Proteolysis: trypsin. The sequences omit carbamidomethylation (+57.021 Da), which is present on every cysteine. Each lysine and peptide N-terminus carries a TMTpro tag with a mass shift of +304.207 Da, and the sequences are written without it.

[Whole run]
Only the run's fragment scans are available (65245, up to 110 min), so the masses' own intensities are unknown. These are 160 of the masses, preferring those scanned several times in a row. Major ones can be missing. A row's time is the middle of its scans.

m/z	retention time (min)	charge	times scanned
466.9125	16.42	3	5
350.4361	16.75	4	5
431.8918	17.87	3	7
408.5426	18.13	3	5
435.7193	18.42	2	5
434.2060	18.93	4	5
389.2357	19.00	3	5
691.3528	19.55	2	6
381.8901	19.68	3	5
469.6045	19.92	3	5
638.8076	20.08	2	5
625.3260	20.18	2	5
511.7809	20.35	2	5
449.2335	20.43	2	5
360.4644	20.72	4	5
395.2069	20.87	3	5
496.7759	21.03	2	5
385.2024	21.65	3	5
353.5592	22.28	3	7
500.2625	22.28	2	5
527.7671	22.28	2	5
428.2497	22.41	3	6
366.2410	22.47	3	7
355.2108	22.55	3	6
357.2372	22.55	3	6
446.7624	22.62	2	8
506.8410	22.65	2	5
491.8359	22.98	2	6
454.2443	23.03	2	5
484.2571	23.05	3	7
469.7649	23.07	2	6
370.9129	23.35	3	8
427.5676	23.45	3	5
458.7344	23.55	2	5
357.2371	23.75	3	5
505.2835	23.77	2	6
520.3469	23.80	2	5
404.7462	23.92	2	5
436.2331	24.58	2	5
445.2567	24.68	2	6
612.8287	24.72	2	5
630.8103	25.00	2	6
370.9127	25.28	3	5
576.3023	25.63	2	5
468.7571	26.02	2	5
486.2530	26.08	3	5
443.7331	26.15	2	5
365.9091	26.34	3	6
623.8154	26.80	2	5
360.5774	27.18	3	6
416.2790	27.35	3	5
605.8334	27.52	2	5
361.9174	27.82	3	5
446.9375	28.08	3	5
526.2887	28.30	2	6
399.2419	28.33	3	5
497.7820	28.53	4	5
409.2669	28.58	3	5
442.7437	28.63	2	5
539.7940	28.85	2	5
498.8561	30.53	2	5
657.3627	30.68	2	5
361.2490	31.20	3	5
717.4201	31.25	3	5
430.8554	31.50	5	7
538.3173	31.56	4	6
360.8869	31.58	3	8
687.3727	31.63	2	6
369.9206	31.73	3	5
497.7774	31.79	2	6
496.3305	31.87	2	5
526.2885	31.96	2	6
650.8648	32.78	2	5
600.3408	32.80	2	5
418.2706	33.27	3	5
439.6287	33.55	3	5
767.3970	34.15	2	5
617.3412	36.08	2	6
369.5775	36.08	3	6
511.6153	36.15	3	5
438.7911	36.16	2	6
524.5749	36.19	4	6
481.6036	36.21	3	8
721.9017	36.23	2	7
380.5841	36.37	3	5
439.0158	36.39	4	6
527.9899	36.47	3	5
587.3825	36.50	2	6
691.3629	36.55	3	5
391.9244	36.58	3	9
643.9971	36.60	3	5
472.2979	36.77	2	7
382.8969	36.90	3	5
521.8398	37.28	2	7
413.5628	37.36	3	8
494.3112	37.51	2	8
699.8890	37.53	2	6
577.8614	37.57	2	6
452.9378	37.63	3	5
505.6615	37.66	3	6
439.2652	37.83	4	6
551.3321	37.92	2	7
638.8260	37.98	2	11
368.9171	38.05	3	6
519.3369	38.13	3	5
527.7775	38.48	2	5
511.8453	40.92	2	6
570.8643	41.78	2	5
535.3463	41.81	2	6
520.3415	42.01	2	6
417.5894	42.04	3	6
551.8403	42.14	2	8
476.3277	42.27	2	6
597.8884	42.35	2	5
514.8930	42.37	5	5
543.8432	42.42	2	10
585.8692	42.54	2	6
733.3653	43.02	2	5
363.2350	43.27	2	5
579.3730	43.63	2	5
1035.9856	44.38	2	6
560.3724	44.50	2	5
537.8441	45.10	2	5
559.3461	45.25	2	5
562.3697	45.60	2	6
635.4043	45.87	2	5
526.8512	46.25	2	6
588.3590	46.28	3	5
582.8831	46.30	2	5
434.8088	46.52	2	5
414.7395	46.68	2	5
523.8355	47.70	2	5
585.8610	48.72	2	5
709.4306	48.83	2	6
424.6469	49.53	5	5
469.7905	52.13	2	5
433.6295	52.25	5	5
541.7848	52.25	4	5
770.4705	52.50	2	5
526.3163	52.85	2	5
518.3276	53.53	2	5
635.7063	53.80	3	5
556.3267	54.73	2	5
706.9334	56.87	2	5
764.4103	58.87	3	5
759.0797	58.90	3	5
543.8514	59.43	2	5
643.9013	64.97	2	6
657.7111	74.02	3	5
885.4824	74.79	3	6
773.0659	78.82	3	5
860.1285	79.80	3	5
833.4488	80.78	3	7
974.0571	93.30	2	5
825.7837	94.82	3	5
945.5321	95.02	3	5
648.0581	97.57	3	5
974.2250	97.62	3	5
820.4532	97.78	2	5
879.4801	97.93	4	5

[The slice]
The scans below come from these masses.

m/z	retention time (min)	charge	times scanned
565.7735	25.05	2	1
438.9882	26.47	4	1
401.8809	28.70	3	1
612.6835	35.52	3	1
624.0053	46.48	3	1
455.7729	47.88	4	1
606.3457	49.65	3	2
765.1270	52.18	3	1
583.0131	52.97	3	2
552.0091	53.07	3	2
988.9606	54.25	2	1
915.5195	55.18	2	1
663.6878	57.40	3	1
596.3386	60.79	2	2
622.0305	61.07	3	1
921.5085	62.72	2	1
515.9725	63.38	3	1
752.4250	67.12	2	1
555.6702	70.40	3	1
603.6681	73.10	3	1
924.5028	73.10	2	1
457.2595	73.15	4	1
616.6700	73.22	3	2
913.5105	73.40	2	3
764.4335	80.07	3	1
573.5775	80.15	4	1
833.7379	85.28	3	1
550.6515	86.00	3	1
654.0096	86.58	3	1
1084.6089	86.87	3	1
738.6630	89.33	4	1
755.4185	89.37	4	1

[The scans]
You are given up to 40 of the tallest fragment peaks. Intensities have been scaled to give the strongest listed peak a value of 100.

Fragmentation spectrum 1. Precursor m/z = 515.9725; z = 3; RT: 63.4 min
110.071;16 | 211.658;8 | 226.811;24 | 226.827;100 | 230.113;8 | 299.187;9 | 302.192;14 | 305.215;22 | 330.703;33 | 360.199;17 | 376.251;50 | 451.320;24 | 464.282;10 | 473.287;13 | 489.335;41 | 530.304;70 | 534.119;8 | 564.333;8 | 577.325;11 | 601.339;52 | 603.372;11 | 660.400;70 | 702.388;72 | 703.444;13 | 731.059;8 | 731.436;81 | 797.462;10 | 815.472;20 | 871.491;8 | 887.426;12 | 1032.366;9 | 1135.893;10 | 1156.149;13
Top hit: AINGALTAGLGQR, 99%
Peak labels:
230.113	int. TAG
305.215	intact tag
360.199	y3
376.251	b1
473.287	y4
489.335	b2
530.304	y5
577.325	y12-NH3²⁺
601.339	y6
603.372	b3
660.400	b4
702.388	y7
703.444	a5
731.436	b5
797.462	y8-H2O
815.472	y8

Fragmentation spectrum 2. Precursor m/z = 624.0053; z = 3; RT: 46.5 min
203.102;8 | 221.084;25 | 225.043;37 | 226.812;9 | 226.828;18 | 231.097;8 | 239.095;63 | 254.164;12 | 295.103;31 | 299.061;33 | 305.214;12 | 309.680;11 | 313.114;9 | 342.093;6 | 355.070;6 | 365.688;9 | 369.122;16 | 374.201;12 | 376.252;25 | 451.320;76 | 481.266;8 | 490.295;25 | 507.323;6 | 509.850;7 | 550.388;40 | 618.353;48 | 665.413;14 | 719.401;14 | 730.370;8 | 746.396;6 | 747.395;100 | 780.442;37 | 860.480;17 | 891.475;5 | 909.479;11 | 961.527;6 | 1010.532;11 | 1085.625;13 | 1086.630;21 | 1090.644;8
Top hit: ANQEITEN[Deamidated]DVK, 99%
Peak labels:
203.102	int. TE-CO
231.097	int. TE
305.214	intact tag
376.252	b1
451.320	y1
490.295	b2
550.388	y2
618.353	b3
665.413	y3
719.401	a4
730.370	b4-NH3
747.395	b4
780.442	y4
860.480	b5
891.475	y5-H2O
909.479	y5
961.527	b6
1010.532	y6

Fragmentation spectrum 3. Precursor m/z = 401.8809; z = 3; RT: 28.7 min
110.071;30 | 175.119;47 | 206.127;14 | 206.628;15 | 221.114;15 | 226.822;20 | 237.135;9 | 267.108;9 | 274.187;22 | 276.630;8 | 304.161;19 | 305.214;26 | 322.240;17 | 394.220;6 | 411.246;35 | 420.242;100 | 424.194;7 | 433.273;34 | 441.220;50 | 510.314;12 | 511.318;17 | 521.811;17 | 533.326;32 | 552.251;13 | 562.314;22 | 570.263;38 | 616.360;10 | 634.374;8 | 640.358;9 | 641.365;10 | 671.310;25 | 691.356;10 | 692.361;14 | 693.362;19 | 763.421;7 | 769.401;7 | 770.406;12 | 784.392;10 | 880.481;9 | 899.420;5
Top hit: DLTEHQ[Deamidated]R, 99%
Peak labels:
110.071	immonium H
175.119	y1
221.114	y3²⁺
267.108	int. EH
276.630	y4-H2O²⁺
304.161	y2
305.214	intact tag
420.242	b1
424.194	y3-NH3
441.220	y3
533.326	b2
552.251	y4-H2O
570.263	y4
616.360	b3-H2O
634.374	b3
671.310	y5
763.421	b4
784.392	y6

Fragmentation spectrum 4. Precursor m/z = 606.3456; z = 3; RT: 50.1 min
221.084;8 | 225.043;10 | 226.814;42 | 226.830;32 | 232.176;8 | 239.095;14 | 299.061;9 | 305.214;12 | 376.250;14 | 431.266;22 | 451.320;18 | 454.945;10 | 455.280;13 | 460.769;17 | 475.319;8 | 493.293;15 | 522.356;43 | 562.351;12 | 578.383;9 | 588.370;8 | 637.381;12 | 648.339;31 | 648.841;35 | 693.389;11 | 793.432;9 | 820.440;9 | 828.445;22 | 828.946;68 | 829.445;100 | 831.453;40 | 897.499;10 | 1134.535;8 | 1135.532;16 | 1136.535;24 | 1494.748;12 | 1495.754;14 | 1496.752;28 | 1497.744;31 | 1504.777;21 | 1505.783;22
Top hit: AVSMARPYN[Deamidated]AK, 99%
Peak labels:
305.214	intact tag
376.250	b1
451.320	y1
460.769	b6²⁺
475.319	b2
522.356	y2
562.351	b3
637.381	y3
648.339	b9²⁺
648.841	b9²⁺ isotope
693.389	b4
897.499	y5

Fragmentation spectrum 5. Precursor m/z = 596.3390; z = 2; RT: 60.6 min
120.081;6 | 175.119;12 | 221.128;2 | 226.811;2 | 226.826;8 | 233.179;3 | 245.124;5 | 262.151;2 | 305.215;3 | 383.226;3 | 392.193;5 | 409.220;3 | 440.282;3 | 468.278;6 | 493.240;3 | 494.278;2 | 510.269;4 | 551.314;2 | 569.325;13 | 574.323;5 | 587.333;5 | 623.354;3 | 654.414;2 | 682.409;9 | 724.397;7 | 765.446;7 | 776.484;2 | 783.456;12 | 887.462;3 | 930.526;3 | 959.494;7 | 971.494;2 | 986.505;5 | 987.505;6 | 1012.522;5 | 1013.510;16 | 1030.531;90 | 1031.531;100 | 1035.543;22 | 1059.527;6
Top hit: YTITFSR, 99%
Peak labels:
120.081	immonium F
175.119	y1
245.124	y2-NH3
262.151	y2
305.215	intact tag
392.193	y3-NH3
409.220	y3
440.282	a1
468.278	b1
493.240	y4-NH3
510.269	y4
551.314	b2-H2O
569.325	b2
587.333	p-H2O²⁺
623.354	y5
654.414	a3
682.409	b3
724.397	y6
765.446	b4-H2O
783.456	b4
930.526	b5

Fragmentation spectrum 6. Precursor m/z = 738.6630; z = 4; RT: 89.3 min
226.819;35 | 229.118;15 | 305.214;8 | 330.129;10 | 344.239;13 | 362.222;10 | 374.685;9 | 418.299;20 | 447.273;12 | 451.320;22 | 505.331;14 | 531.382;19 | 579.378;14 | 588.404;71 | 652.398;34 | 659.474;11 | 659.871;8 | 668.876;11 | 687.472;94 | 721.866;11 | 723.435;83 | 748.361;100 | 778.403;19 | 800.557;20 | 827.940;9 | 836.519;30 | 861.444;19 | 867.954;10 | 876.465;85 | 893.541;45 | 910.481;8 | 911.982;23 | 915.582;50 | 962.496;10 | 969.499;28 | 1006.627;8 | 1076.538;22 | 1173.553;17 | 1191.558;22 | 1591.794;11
Top hit: LLGVLDVDAPVLNRFDSEDQK, 99%
Peak labels:
229.118	int. LD
305.214	intact tag
330.129	int. DVD
418.299	b1
451.320	y1
531.382	b2
579.378	y2
588.404	b3
659.474	a4
687.472	b4
721.866	y9²⁺
778.403	y10²⁺
800.557	b5
827.940	y11²⁺
867.954	y12-NH3²⁺
876.465	y12²⁺
910.481	y5
911.982	y13²⁺
915.582	b6
969.499	y14²⁺
1076.538	y16²⁺

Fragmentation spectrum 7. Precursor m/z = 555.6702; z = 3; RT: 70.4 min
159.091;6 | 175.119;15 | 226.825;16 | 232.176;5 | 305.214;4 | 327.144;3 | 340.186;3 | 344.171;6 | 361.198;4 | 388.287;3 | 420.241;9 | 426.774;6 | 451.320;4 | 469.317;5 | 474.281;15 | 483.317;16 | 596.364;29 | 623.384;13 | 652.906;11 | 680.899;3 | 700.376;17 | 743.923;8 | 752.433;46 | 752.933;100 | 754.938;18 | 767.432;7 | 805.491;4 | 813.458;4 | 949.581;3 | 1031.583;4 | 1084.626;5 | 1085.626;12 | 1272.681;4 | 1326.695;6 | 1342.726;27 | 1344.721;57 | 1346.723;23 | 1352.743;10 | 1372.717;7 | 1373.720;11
Top hit: DKLPELWR, 99%
Peak labels:
159.091	immonium W
175.119	y1
305.214	intact tag
340.186	int. LPE
344.171	y2-NH3
361.198	y2
420.241	b1
426.774	b2²⁺
474.281	y3
483.317	b3²⁺
596.364	b5²⁺
623.384	y7²⁺
652.906	b6²⁺
700.376	y5
813.458	y6

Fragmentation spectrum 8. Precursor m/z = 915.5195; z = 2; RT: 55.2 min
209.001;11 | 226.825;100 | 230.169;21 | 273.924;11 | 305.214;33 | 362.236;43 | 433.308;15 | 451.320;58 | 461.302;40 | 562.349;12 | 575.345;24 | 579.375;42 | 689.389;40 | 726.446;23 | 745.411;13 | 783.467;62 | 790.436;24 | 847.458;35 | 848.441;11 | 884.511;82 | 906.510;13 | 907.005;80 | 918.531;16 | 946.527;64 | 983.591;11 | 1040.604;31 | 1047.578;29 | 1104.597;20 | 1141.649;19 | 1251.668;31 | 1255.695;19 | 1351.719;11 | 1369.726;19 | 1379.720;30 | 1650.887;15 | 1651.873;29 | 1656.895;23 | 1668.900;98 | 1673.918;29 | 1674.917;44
Top hit: GVNNTGVTGFQK, 99%
Peak labels:
305.214	intact tag
362.236	b1
433.308	a2
451.320	y1
461.302	b2
562.349	y2-NH3
575.345	b3
579.375	y2
689.389	b4
726.446	y3
783.467	y4
790.436	b5
847.458	b6
884.511	y5
906.510	p-H2O²⁺
907.005	p-NH3²⁺
918.531	a7
946.527	b7
983.591	y6
1040.604	y7
1047.578	b8
1104.597	b9
1141.649	y8
1251.668	b10
1255.695	y9
1351.719	y10-H2O
1369.726	y10
1379.720	b11

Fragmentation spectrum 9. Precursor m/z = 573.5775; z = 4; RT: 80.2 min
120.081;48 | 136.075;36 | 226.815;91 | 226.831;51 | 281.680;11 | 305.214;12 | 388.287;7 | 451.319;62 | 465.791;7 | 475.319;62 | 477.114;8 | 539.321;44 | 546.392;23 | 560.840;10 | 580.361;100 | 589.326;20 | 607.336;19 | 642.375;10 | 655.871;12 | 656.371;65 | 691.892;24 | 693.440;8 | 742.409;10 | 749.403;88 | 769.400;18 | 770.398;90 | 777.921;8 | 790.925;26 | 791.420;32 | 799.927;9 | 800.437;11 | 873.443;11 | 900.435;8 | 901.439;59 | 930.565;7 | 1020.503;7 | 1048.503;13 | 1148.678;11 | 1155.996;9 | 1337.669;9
Top hit: RVEQLFAYADTIEK, 99%
Peak labels:
120.081	immonium F
136.075	immonium Y
281.680	y2-H2O²⁺
305.214	intact tag
451.319	y1
465.791	b5²⁺
539.321	b6²⁺
580.361	y2
656.371	b8²⁺
691.892	b9²⁺
693.440	y3
749.403	b10²⁺
790.925	b11-H2O²⁺
791.420	b11-NH3²⁺
799.927	b11²⁺
930.565	b5
1148.678	b7

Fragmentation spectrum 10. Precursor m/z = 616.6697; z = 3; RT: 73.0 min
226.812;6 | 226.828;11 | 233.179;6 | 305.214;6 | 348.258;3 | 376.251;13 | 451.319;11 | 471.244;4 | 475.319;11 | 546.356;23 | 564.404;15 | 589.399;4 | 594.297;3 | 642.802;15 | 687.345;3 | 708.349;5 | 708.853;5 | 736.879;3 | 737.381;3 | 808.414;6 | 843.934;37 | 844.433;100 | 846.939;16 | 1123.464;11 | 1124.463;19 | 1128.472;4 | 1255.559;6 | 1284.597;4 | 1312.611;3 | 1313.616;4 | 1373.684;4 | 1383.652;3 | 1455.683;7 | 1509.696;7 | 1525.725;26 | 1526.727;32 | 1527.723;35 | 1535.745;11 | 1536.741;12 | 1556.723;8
Top hit: AVAAGMNPMDLK plus a sodium ion in place of a proton (+21.982 Da), site not determined, 40%; else other, 60%
Peak labels:
305.214	intact tag
348.258	a1
376.251	b1
451.319	y1
475.319	b2
546.356	b3
564.404	y2
687.345	y10²⁺
736.879	y11²⁺
737.381	y11²⁺ isotope
1284.597	b10
1373.684	y10

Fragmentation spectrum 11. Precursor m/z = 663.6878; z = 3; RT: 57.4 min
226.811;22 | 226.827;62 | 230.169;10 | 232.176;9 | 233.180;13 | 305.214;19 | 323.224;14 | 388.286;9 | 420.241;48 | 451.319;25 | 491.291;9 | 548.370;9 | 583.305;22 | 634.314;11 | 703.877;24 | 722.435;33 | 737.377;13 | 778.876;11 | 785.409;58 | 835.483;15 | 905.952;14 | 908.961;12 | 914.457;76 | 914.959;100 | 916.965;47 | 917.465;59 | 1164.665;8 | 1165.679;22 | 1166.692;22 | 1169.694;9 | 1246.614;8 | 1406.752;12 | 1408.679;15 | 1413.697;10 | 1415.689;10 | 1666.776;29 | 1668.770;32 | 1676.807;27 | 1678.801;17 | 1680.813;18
Top hit: DYPGWMGRPSSK, 90%
Peak labels:
305.214	intact tag
420.241	b1
451.319	y1
583.305	b2
634.314	b8²⁺
703.877	y10²⁺
722.435	y4
737.377	b4
785.409	y11²⁺
1406.752	y10

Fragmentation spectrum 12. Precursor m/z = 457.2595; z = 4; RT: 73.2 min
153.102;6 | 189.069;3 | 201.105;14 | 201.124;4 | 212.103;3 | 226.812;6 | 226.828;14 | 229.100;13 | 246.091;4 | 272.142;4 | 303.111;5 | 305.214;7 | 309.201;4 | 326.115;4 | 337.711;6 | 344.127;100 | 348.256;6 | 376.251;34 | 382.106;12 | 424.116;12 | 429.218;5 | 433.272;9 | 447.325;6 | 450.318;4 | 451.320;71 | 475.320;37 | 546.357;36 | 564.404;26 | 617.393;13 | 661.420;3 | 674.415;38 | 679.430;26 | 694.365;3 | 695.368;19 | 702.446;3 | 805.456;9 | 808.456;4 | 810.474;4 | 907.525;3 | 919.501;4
Top hit: AVAAGMNPMDLK, 99%
Peak labels:
189.069	int. GM
201.105	int. PM-CO
212.103	int. NP
229.100	int. PM
246.091	int. MN
303.111	int. GMN
305.214	intact tag
344.127	int. PMD
348.256	a1
376.251	b1
447.325	a2
451.320	y1
475.320	b2
546.357	b3
564.404	y2
617.393	b4
661.420	y3-H2O
674.415	b5
679.430	y3
805.456	b6
810.474	y4
907.525	y5
919.501	b7

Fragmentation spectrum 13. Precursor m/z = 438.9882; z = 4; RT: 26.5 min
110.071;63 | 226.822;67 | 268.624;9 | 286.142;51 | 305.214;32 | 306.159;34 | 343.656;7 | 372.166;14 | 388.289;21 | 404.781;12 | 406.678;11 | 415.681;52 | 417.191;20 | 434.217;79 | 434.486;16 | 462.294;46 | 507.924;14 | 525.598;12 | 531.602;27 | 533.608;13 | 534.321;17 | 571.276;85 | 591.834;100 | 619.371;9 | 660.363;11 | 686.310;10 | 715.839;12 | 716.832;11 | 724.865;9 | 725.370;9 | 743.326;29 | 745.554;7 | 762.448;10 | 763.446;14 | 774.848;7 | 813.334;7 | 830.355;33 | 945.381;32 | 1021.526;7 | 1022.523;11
Top hit: AKDSGDHQMR, 99%
Peak labels:
110.071	immonium H
286.142	y4²⁺
305.214	intact tag
306.159	y2
343.656	y5²⁺
372.166	y6²⁺
404.781	b2²⁺
406.678	y7-H2O²⁺
415.681	y7²⁺
417.191	y3-NH3
434.217	y3
434.486	p-H2O⁴⁺
462.294	b3²⁺
534.321	b5²⁺
571.276	y4
591.834	b6²⁺
660.363	b7²⁺
686.310	y5
743.326	y6
813.334	y7-NH3
830.355	y7
945.381	y8

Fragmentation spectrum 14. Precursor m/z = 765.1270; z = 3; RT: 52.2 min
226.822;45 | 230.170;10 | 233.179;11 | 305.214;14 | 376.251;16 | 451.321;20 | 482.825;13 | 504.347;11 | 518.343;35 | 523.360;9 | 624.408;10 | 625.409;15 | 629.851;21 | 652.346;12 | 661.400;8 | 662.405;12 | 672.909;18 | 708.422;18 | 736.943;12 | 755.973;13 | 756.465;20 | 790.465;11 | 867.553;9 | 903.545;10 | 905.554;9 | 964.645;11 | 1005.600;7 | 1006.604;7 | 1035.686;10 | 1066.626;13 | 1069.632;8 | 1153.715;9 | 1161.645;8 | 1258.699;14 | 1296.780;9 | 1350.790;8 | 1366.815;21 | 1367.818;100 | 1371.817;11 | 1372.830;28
Top hit: IKNAPPDQIEQK, 99%
Peak labels:
305.214	intact tag
451.321	y1
482.825	b3²⁺
518.343	b4²⁺
629.851	y8²⁺
672.909	b7²⁺
708.422	y3
736.943	b8²⁺
964.645	b3
1035.686	b4
1161.645	y7
1258.699	y8

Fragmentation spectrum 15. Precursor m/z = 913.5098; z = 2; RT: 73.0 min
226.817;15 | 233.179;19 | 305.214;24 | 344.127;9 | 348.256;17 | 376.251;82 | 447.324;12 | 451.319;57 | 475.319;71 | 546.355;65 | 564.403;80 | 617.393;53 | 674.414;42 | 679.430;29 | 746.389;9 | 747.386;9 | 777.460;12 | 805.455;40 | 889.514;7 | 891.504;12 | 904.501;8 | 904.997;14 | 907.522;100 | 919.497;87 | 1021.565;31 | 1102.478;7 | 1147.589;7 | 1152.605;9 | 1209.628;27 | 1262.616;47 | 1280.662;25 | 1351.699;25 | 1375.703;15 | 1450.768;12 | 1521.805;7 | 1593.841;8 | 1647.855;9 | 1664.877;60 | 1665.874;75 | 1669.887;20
The same neutral mass as scan 12, in a different charge state and at about the same time. Recurring here: scan 12's b4, b5, b6, b7, y1, y2, y3 and y5.
Top hit: AVAAGMNPMDLK, 99%
Peak labels:
305.214	intact tag
344.127	int. PMD
348.256	a1
376.251	b1
447.324	a2
451.319	y1
475.319	b2
546.355	b3
564.403	y2
617.393	b4
674.414	b5
679.430	y3
777.460	a6
805.455	b6
889.514	y5-H2O
891.504	a7
904.501	p-H2O²⁺
904.997	p-NH3²⁺
907.522	y5
919.497	b7
1021.565	y6
1147.589	b9
1152.605	y7
1209.628	y8
1262.616	b10
1280.662	y9
1351.699	y10
1375.703	b11
1450.768	y11

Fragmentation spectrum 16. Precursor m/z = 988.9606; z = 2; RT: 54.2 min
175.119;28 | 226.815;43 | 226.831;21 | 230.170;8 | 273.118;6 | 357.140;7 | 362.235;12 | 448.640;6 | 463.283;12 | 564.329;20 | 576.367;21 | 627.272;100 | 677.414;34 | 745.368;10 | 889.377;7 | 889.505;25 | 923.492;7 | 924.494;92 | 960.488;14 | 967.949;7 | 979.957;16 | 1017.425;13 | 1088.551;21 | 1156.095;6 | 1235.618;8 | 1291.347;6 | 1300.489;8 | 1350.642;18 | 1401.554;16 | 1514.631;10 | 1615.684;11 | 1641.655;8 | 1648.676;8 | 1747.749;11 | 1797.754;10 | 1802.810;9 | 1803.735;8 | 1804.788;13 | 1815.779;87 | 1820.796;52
Top hit: GTLTN[Ammonia-loss]GEQFDSSYDR, 70%; else other, 30%
Peak labels:
175.119	y1
273.118	y2-NH3
362.235	b1
463.283	b2
576.367	b3
627.272	y5
677.414	b4
960.488	b7
979.957	p-H2O²⁺
1017.425	y8
1088.551	b8
1235.618	b9
1350.642	b10
1401.554	y12
1514.631	y13
1615.684	y14
1802.810	b14

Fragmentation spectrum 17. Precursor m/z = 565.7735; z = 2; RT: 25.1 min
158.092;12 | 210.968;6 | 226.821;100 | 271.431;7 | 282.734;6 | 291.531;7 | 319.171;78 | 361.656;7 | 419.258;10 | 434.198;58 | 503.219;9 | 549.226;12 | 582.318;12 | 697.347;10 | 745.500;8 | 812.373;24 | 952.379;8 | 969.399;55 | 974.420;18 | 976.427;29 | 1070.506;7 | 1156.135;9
Top hit: NYN[Deamidated]DSGR, 98%
Peak labels:
158.092	y1-NH3
319.171	y3
419.258	b1
434.198	y4
549.226	y5
582.318	b2
697.347	b3
812.373	b4

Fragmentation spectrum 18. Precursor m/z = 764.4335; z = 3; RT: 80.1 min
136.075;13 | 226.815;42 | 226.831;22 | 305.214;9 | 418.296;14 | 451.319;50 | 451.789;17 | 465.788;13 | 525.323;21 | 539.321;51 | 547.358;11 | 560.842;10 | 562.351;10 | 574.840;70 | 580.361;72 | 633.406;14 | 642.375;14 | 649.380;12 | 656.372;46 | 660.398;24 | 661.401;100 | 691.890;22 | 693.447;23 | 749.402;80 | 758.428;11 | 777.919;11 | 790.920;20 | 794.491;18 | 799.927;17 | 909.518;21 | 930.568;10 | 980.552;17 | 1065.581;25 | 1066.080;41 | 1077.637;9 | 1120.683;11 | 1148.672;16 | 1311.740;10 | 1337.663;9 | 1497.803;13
The same neutral mass as scan 9, in a different charge state and at about the same time. The peaks in common include scan 9's b7, b8²⁺, b9²⁺, b10²⁺, b11²⁺, y1, y2 and y3.
Top hit: RVEQLFAYADTIEK, 99%
Peak labels:
136.075	immonium Y
305.214	intact tag
451.319	y1
465.788	b5²⁺
539.321	b6²⁺
562.351	y2-H2O
574.840	b7²⁺
580.361	y2
656.372	b8²⁺
691.890	b9²⁺
693.447	y3
749.402	b10²⁺
758.428	p-H2O³⁺
790.920	b11-H2O²⁺
794.491	y4
799.927	b11²⁺
909.518	y5
930.568	b5
980.552	y6
1077.637	b6
1120.683	a7
1148.672	b7
1311.740	b8
1497.803	b10

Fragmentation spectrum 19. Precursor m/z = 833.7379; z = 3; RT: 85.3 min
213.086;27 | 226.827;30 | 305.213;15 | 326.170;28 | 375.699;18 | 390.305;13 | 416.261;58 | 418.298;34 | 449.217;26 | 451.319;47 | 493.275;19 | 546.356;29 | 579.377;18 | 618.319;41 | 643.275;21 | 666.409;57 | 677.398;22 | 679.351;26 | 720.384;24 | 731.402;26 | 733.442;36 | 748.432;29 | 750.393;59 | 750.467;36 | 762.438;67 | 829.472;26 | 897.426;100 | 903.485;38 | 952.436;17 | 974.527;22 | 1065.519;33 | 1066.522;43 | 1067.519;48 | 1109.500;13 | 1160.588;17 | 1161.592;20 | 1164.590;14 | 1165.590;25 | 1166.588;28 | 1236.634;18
Top hit: GMWAM[Oxidation]PDLMADMYSQK, 99%
Peak labels:
305.213	intact tag
326.170	int. PDL
451.319	y1
493.275	b2
579.377	y2
643.275	int. PDLMAD
666.409	y3
679.351	b3
750.393	b4
829.472	y4
897.426	b5
1109.500	b7

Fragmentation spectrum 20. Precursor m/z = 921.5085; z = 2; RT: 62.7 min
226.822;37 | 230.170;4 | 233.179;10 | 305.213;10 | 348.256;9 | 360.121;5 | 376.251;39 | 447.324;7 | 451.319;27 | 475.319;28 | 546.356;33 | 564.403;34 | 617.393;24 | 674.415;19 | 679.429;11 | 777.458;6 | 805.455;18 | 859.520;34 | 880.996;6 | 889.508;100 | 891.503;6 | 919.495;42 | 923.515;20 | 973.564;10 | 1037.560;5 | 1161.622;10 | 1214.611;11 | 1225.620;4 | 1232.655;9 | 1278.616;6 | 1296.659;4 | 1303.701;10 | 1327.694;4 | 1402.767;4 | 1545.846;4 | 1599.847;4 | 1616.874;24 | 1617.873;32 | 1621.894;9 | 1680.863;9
Compared with scan 12, the neutral mass is about 15.99 Da heavier. Shared peaks include scan 12's b3, b4, b5, b6, b7, y1, y2 and y3. Shifted by that mass: scan 12's y5 to 923.515.
Top hit: AVAAGMNPM[Oxidation]DLK, 99%
Peak labels:
305.213	intact tag
348.256	a1
360.121	int. PM[Oxidation]D
376.251	b1
447.324	a2
451.319	y1
475.319	b2
546.356	b3
564.403	y2
617.393	b4
674.415	b5
679.429	y3
777.458	a6
805.455	b6
859.520	y5-CH4SO
889.508	p-CH4SO²⁺
891.503	a7
919.495	b7
923.515	y5
973.564	y6-CH4SO
1037.560	y6
1161.622	y8-CH4SO
1214.611	b10-CH4SO
1225.620	y8
1232.655	y9-CH4SO
1278.616	b10
1296.659	y9
1303.701	y10-CH4SO
1327.694	b11-CH4SO
1402.767	y11-CH4SO

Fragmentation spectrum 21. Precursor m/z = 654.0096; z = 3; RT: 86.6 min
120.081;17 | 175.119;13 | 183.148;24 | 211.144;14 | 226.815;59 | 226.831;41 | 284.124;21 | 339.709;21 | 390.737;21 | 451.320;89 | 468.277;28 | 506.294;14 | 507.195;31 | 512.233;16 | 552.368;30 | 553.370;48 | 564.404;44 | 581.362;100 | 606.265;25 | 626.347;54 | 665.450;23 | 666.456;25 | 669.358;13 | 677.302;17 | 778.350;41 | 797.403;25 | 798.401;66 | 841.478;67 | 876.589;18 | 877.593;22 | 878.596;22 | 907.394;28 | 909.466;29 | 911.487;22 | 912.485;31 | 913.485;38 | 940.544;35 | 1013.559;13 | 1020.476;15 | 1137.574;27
Top hit: YIPYVIETAVGCDR, 99%
Peak labels:
175.119	y1
468.277	b1
507.195	y4
553.370	a2
581.362	b2
606.265	y5
677.302	y6
778.350	y7
841.478	b4
907.394	y8
940.544	b5
1020.476	y9

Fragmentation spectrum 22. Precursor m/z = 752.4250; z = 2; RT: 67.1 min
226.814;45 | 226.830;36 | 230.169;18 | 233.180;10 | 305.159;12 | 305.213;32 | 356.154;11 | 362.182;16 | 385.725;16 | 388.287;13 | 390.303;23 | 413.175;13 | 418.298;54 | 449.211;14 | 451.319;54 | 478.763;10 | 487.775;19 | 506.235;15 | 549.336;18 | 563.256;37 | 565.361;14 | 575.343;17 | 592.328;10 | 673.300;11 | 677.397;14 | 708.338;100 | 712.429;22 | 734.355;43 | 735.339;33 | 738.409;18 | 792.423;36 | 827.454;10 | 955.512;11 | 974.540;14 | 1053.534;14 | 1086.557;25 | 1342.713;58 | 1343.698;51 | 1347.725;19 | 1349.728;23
Top hit: IMQDFNK, 99%
Peak labels:
305.213	intact tag
390.303	a1
418.298	b1
451.319	y1
549.336	b2
565.361	y2
677.397	b3
712.429	y3
792.423	b4
827.454	y4
955.512	y5
1053.534	b6
1086.557	y6

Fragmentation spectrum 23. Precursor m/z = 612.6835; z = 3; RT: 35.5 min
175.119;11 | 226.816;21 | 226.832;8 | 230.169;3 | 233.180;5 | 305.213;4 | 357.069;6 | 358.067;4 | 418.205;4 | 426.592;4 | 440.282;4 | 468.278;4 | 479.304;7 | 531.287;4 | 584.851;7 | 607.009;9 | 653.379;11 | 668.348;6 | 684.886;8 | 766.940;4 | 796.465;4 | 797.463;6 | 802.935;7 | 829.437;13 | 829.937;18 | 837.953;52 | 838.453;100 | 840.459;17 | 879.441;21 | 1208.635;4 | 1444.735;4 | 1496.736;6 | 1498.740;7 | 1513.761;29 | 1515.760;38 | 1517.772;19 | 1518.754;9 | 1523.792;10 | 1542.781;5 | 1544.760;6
Top hit: YGKPNHLNER, 99%
Peak labels:
175.119	y1
305.213	intact tag
418.205	y3
440.282	a1
468.278	b1
479.304	b3²⁺
531.287	y4
584.851	b5²⁺
607.009	p-NH3³⁺
653.379	b6²⁺
668.348	y5
684.886	y9²⁺
766.940	b8²⁺
879.441	y7

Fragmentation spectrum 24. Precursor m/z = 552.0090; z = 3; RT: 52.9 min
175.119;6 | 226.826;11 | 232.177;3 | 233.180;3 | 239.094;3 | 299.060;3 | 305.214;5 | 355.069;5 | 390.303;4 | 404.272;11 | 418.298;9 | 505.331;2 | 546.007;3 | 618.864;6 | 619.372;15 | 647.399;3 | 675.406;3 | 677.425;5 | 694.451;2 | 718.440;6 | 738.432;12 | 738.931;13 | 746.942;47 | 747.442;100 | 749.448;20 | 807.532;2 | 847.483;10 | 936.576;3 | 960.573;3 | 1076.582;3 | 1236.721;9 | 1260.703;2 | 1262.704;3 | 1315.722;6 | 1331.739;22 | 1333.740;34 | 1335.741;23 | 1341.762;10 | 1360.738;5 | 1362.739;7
Top hit: ISNVELSKR, 99%
Peak labels:
175.119	y1
305.214	intact tag
390.303	a1
404.272	y4²⁺
418.298	b1
505.331	b2
546.007	p-H2O³⁺
618.864	y8²⁺
619.372	b3
677.425	y3-NH3
694.451	y3
718.440	b4
807.532	y4
847.483	b5
936.576	y5
960.573	b6
1236.721	y8

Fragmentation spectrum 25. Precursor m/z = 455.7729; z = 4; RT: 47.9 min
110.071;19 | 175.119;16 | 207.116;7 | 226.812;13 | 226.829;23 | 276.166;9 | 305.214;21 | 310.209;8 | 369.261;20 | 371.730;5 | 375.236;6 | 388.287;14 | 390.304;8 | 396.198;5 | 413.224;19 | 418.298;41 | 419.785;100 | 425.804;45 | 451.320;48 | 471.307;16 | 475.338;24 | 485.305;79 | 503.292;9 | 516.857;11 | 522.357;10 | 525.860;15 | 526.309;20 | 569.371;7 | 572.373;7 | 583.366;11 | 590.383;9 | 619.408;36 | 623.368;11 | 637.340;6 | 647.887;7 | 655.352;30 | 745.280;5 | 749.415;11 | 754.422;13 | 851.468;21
Top hit: TKMPVEIHTR, 99%
Peak labels:
110.071	immonium H
175.119	y1
207.116	y3²⁺
276.166	y2
305.214	intact tag
396.198	y3-NH3
413.224	y3
419.785	b2²⁺
485.305	b3²⁺
526.309	y4
583.366	b5²⁺
637.340	y5-H2O
647.887	b6²⁺
655.352	y5
754.422	y6
851.468	y7

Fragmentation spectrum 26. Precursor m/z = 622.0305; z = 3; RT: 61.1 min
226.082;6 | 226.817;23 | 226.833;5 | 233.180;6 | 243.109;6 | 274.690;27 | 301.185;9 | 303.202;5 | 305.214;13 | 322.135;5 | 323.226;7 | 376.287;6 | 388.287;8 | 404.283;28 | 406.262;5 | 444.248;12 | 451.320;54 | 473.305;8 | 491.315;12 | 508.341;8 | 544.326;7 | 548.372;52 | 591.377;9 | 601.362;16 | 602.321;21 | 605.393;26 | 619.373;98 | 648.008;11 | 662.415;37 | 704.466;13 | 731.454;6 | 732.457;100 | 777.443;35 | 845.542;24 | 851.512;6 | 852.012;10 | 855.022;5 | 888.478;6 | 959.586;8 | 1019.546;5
Top hit: VSQLINQN[Deamidated]GGPK, 99%
Peak labels:
243.109	int. NQ
274.690	y2²⁺
303.202	y3²⁺
305.214	intact tag
376.287	a1
404.283	b1
451.320	y1
473.305	b2-H2O
491.315	b2
548.372	y2
591.377	a3
601.362	b3-H2O
605.393	y3
619.373	b3
662.415	y4
704.466	a4
732.457	b4
777.443	y5
845.542	b5
888.478	y6-NH3
959.586	b6
1019.546	y7

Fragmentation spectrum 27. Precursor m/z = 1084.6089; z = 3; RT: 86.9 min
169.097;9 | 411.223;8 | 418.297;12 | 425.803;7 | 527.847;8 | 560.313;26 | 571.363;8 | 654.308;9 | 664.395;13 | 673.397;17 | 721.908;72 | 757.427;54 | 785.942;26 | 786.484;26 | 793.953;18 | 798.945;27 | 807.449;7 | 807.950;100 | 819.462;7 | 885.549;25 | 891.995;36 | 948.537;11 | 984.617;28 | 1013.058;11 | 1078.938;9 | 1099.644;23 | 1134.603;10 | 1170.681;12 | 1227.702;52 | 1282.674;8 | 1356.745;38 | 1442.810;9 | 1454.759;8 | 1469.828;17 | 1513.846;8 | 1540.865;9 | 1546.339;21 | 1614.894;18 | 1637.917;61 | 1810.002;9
Top hit: IKGFSGEDATPALEGADVVLISAGVAR, 99%
Peak labels:
169.097	int. PA
411.223	int. PALE
418.297	b1
425.803	b2²⁺
527.847	b4²⁺
560.313	y6
571.363	b5²⁺
664.395	b7²⁺
673.397	y7
721.908	b8²⁺
757.427	b9²⁺
786.484	y8
798.945	b10-H2O²⁺
807.950	b10²⁺
819.462	y17²⁺
885.549	y9
891.995	b12²⁺
948.537	b13²⁺
984.617	y10
1013.058	b14²⁺
1078.938	p-NH3³⁺
1099.644	y11
1134.603	b17²⁺
1170.681	y12
1227.702	y13
1356.745	y14
1442.810	b8
1469.828	y15
1513.846	b9
1540.865	y16
1614.894	b10
1637.917	y17
1810.002	y19

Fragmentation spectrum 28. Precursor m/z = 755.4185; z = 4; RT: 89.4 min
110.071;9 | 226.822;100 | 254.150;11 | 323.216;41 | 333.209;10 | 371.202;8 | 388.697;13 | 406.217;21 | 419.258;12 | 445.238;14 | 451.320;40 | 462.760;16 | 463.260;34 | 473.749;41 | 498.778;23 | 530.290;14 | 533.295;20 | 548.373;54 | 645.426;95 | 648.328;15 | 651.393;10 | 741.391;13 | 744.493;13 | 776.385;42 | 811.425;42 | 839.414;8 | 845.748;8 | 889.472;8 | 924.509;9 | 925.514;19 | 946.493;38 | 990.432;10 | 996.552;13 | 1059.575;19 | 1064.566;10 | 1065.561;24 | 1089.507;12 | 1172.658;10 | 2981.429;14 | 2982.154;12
Top hit: NNDQIGLLLFSDQVEHFVPPK, 99%
Peak labels:
110.071	immonium H
323.216	y3²⁺
419.258	b1
451.320	y1
533.295	b2
548.373	y2
645.426	y3
648.328	b3
744.493	y4
776.385	b4
889.472	b5
946.493	b6
1059.575	b7
1172.658	b8

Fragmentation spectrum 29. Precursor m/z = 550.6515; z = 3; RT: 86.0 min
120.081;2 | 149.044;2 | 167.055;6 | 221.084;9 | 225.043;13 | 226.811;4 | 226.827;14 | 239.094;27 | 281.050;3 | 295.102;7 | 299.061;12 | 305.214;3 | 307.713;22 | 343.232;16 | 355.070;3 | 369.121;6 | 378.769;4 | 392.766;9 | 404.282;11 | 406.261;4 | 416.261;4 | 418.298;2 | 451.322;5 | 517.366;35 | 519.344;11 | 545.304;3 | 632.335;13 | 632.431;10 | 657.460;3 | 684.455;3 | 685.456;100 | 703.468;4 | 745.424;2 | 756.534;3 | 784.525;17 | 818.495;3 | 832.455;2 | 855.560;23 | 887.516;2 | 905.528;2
Top hit: TLLADSLSELAGR, 99%
Peak labels:
305.214	intact tag
406.261	b1
416.261	y4
519.344	b2
545.304	y5
632.335	y6
632.431	b3
685.456	b4-H2O
703.468	b4
745.424	y7
818.495	b5
832.455	y8
887.516	b6-H2O
905.528	b6

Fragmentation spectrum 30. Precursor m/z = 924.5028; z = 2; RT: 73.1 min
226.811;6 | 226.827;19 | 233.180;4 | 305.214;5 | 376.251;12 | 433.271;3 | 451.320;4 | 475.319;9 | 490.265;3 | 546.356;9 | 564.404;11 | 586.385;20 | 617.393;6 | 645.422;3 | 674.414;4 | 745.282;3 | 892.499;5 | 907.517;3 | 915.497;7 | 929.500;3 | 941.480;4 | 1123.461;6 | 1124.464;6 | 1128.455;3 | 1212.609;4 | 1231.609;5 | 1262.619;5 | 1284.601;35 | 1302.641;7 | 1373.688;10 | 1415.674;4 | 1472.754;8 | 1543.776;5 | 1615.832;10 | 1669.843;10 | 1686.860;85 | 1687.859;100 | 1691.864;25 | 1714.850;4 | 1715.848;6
Compared with scan 12, this peptide measures about 21.98 Da heavier. Recurring here: scan 12's b1, b2, b3, b4, b5, y1 and y2. Shifted by that mass: scan 12's y5 to 929.500.
Top hit: AVAAGMNPMDLK plus a sodium ion in place of a proton (+21.982 Da), site not determined, 90%
Peak labels:
305.214	intact tag
376.251	b1
451.320	y1
475.319	b2
546.356	b3
564.404	y2
617.393	b4
674.414	b5
915.497	p-H2O²⁺
929.500	y5
1231.609	y8
1284.601	b10
1302.641	y9
1373.688	y10
1472.754	y11

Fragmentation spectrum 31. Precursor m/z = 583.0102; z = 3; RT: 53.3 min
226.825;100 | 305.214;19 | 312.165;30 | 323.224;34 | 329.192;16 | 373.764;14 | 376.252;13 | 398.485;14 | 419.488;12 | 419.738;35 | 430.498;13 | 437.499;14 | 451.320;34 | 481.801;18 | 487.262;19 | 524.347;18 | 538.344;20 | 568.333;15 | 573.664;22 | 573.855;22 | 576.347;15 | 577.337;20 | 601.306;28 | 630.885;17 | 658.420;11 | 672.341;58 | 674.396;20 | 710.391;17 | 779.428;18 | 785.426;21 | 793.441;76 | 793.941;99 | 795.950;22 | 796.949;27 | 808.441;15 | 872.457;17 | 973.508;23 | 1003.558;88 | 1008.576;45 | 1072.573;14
Top hit: RTLVTSIANSAPGR, 99%
Peak labels:
305.214	intact tag
312.165	y3-NH3
329.192	y3
481.801	b6²⁺
487.262	y5
538.344	b7²⁺
573.855	b8²⁺
577.337	p-NH3³⁺
601.306	y6
630.885	b9²⁺
658.420	b3-NH3
672.341	y7
674.396	b10²⁺
785.426	y8
872.457	y9
973.508	y10
1072.573	y11

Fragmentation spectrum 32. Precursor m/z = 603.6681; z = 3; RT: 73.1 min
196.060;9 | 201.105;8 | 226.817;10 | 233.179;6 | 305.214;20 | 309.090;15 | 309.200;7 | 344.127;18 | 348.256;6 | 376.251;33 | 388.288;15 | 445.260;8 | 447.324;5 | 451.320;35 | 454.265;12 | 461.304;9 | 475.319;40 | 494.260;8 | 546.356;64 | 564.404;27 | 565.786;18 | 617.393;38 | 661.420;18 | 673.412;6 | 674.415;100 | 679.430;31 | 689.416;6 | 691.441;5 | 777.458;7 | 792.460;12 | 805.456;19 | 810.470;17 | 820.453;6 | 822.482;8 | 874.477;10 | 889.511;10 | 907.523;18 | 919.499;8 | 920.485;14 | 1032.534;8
Relative to scan 15, this peptide measures about 17.02 Da lighter. Recurring here: scan 15's b3, b4, b5, b6, y1, y2, y3 and y5.
Top hit: AVAAGMN[Ammonia-loss]PMDLK, 90%
Peak labels:
305.214	intact tag
344.127	int. PMD
348.256	a1
376.251	b1
445.260	y5-H2O²⁺
447.324	a2
451.320	y1
454.265	y5²⁺
475.319	b2
494.260	y6-NH3²⁺
546.356	b3
564.404	y2
617.393	b4
661.420	y3-H2O
674.415	b5
679.430	y3
777.458	a6
792.460	y4-H2O
805.456	b6
810.470	y4
889.511	y5-H2O
907.523	y5

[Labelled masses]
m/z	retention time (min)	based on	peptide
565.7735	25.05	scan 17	NYN[Deamidated]DSGR
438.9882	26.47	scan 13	AKDSGDHQMR
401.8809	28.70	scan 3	DLTEHQ[Deamidated]R
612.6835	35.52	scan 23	YGKPNHLNER
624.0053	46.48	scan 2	ANQEITEN[Deamidated]DVK
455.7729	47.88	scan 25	TKMPVEIHTR
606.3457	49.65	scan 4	AVSMARPYN[Deamidated]AK
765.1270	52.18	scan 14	IKNAPPDQIEQK
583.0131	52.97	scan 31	RTLVTSIANSAPGR
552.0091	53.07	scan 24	ISNVELSKR
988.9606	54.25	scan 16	GTLTN[Ammonia-loss]GEQFDSSYDR (uncertain)
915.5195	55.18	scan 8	GVNNTGVTGFQK
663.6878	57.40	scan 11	DYPGWMGRPSSK
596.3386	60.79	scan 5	YTITFSR
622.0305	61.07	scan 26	VSQLINQN[Deamidated]GGPK
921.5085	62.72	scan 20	AVAAGMNPM[Oxidation]DLK
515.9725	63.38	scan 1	AINGALTAGLGQR
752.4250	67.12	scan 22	IMQDFNK
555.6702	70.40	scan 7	DKLPELWR
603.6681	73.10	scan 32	AVAAGMN[Ammonia-loss]PMDLK
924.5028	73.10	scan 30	AVAAGMNPMDLK, carrying a sodium ion in place of a proton (+21.982 Da) at an undetermined site
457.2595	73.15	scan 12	AVAAGMNPMDLK
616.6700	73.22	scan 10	AVAAGMNPMDLK with a sodium ion in place of a proton (+21.982 Da); the site is not settled (only a guess)
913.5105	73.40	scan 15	AVAAGMNPMDLK
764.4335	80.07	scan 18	RVEQLFAYADTIEK
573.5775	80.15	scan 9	RVEQLFAYADTIEK
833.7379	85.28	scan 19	GMWAM[Oxidation]PDLMADMYSQK
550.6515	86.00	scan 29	TLLADSLSELAGR
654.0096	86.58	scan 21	YIPYVIETAVGCDR
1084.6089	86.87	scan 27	IKGFSGEDATPALEGADVVLISAGVAR
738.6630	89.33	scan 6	LLGVLDVDAPVLNRFDSEDQK
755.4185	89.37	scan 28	NNDQIGLLLFSDQVEHFVPPK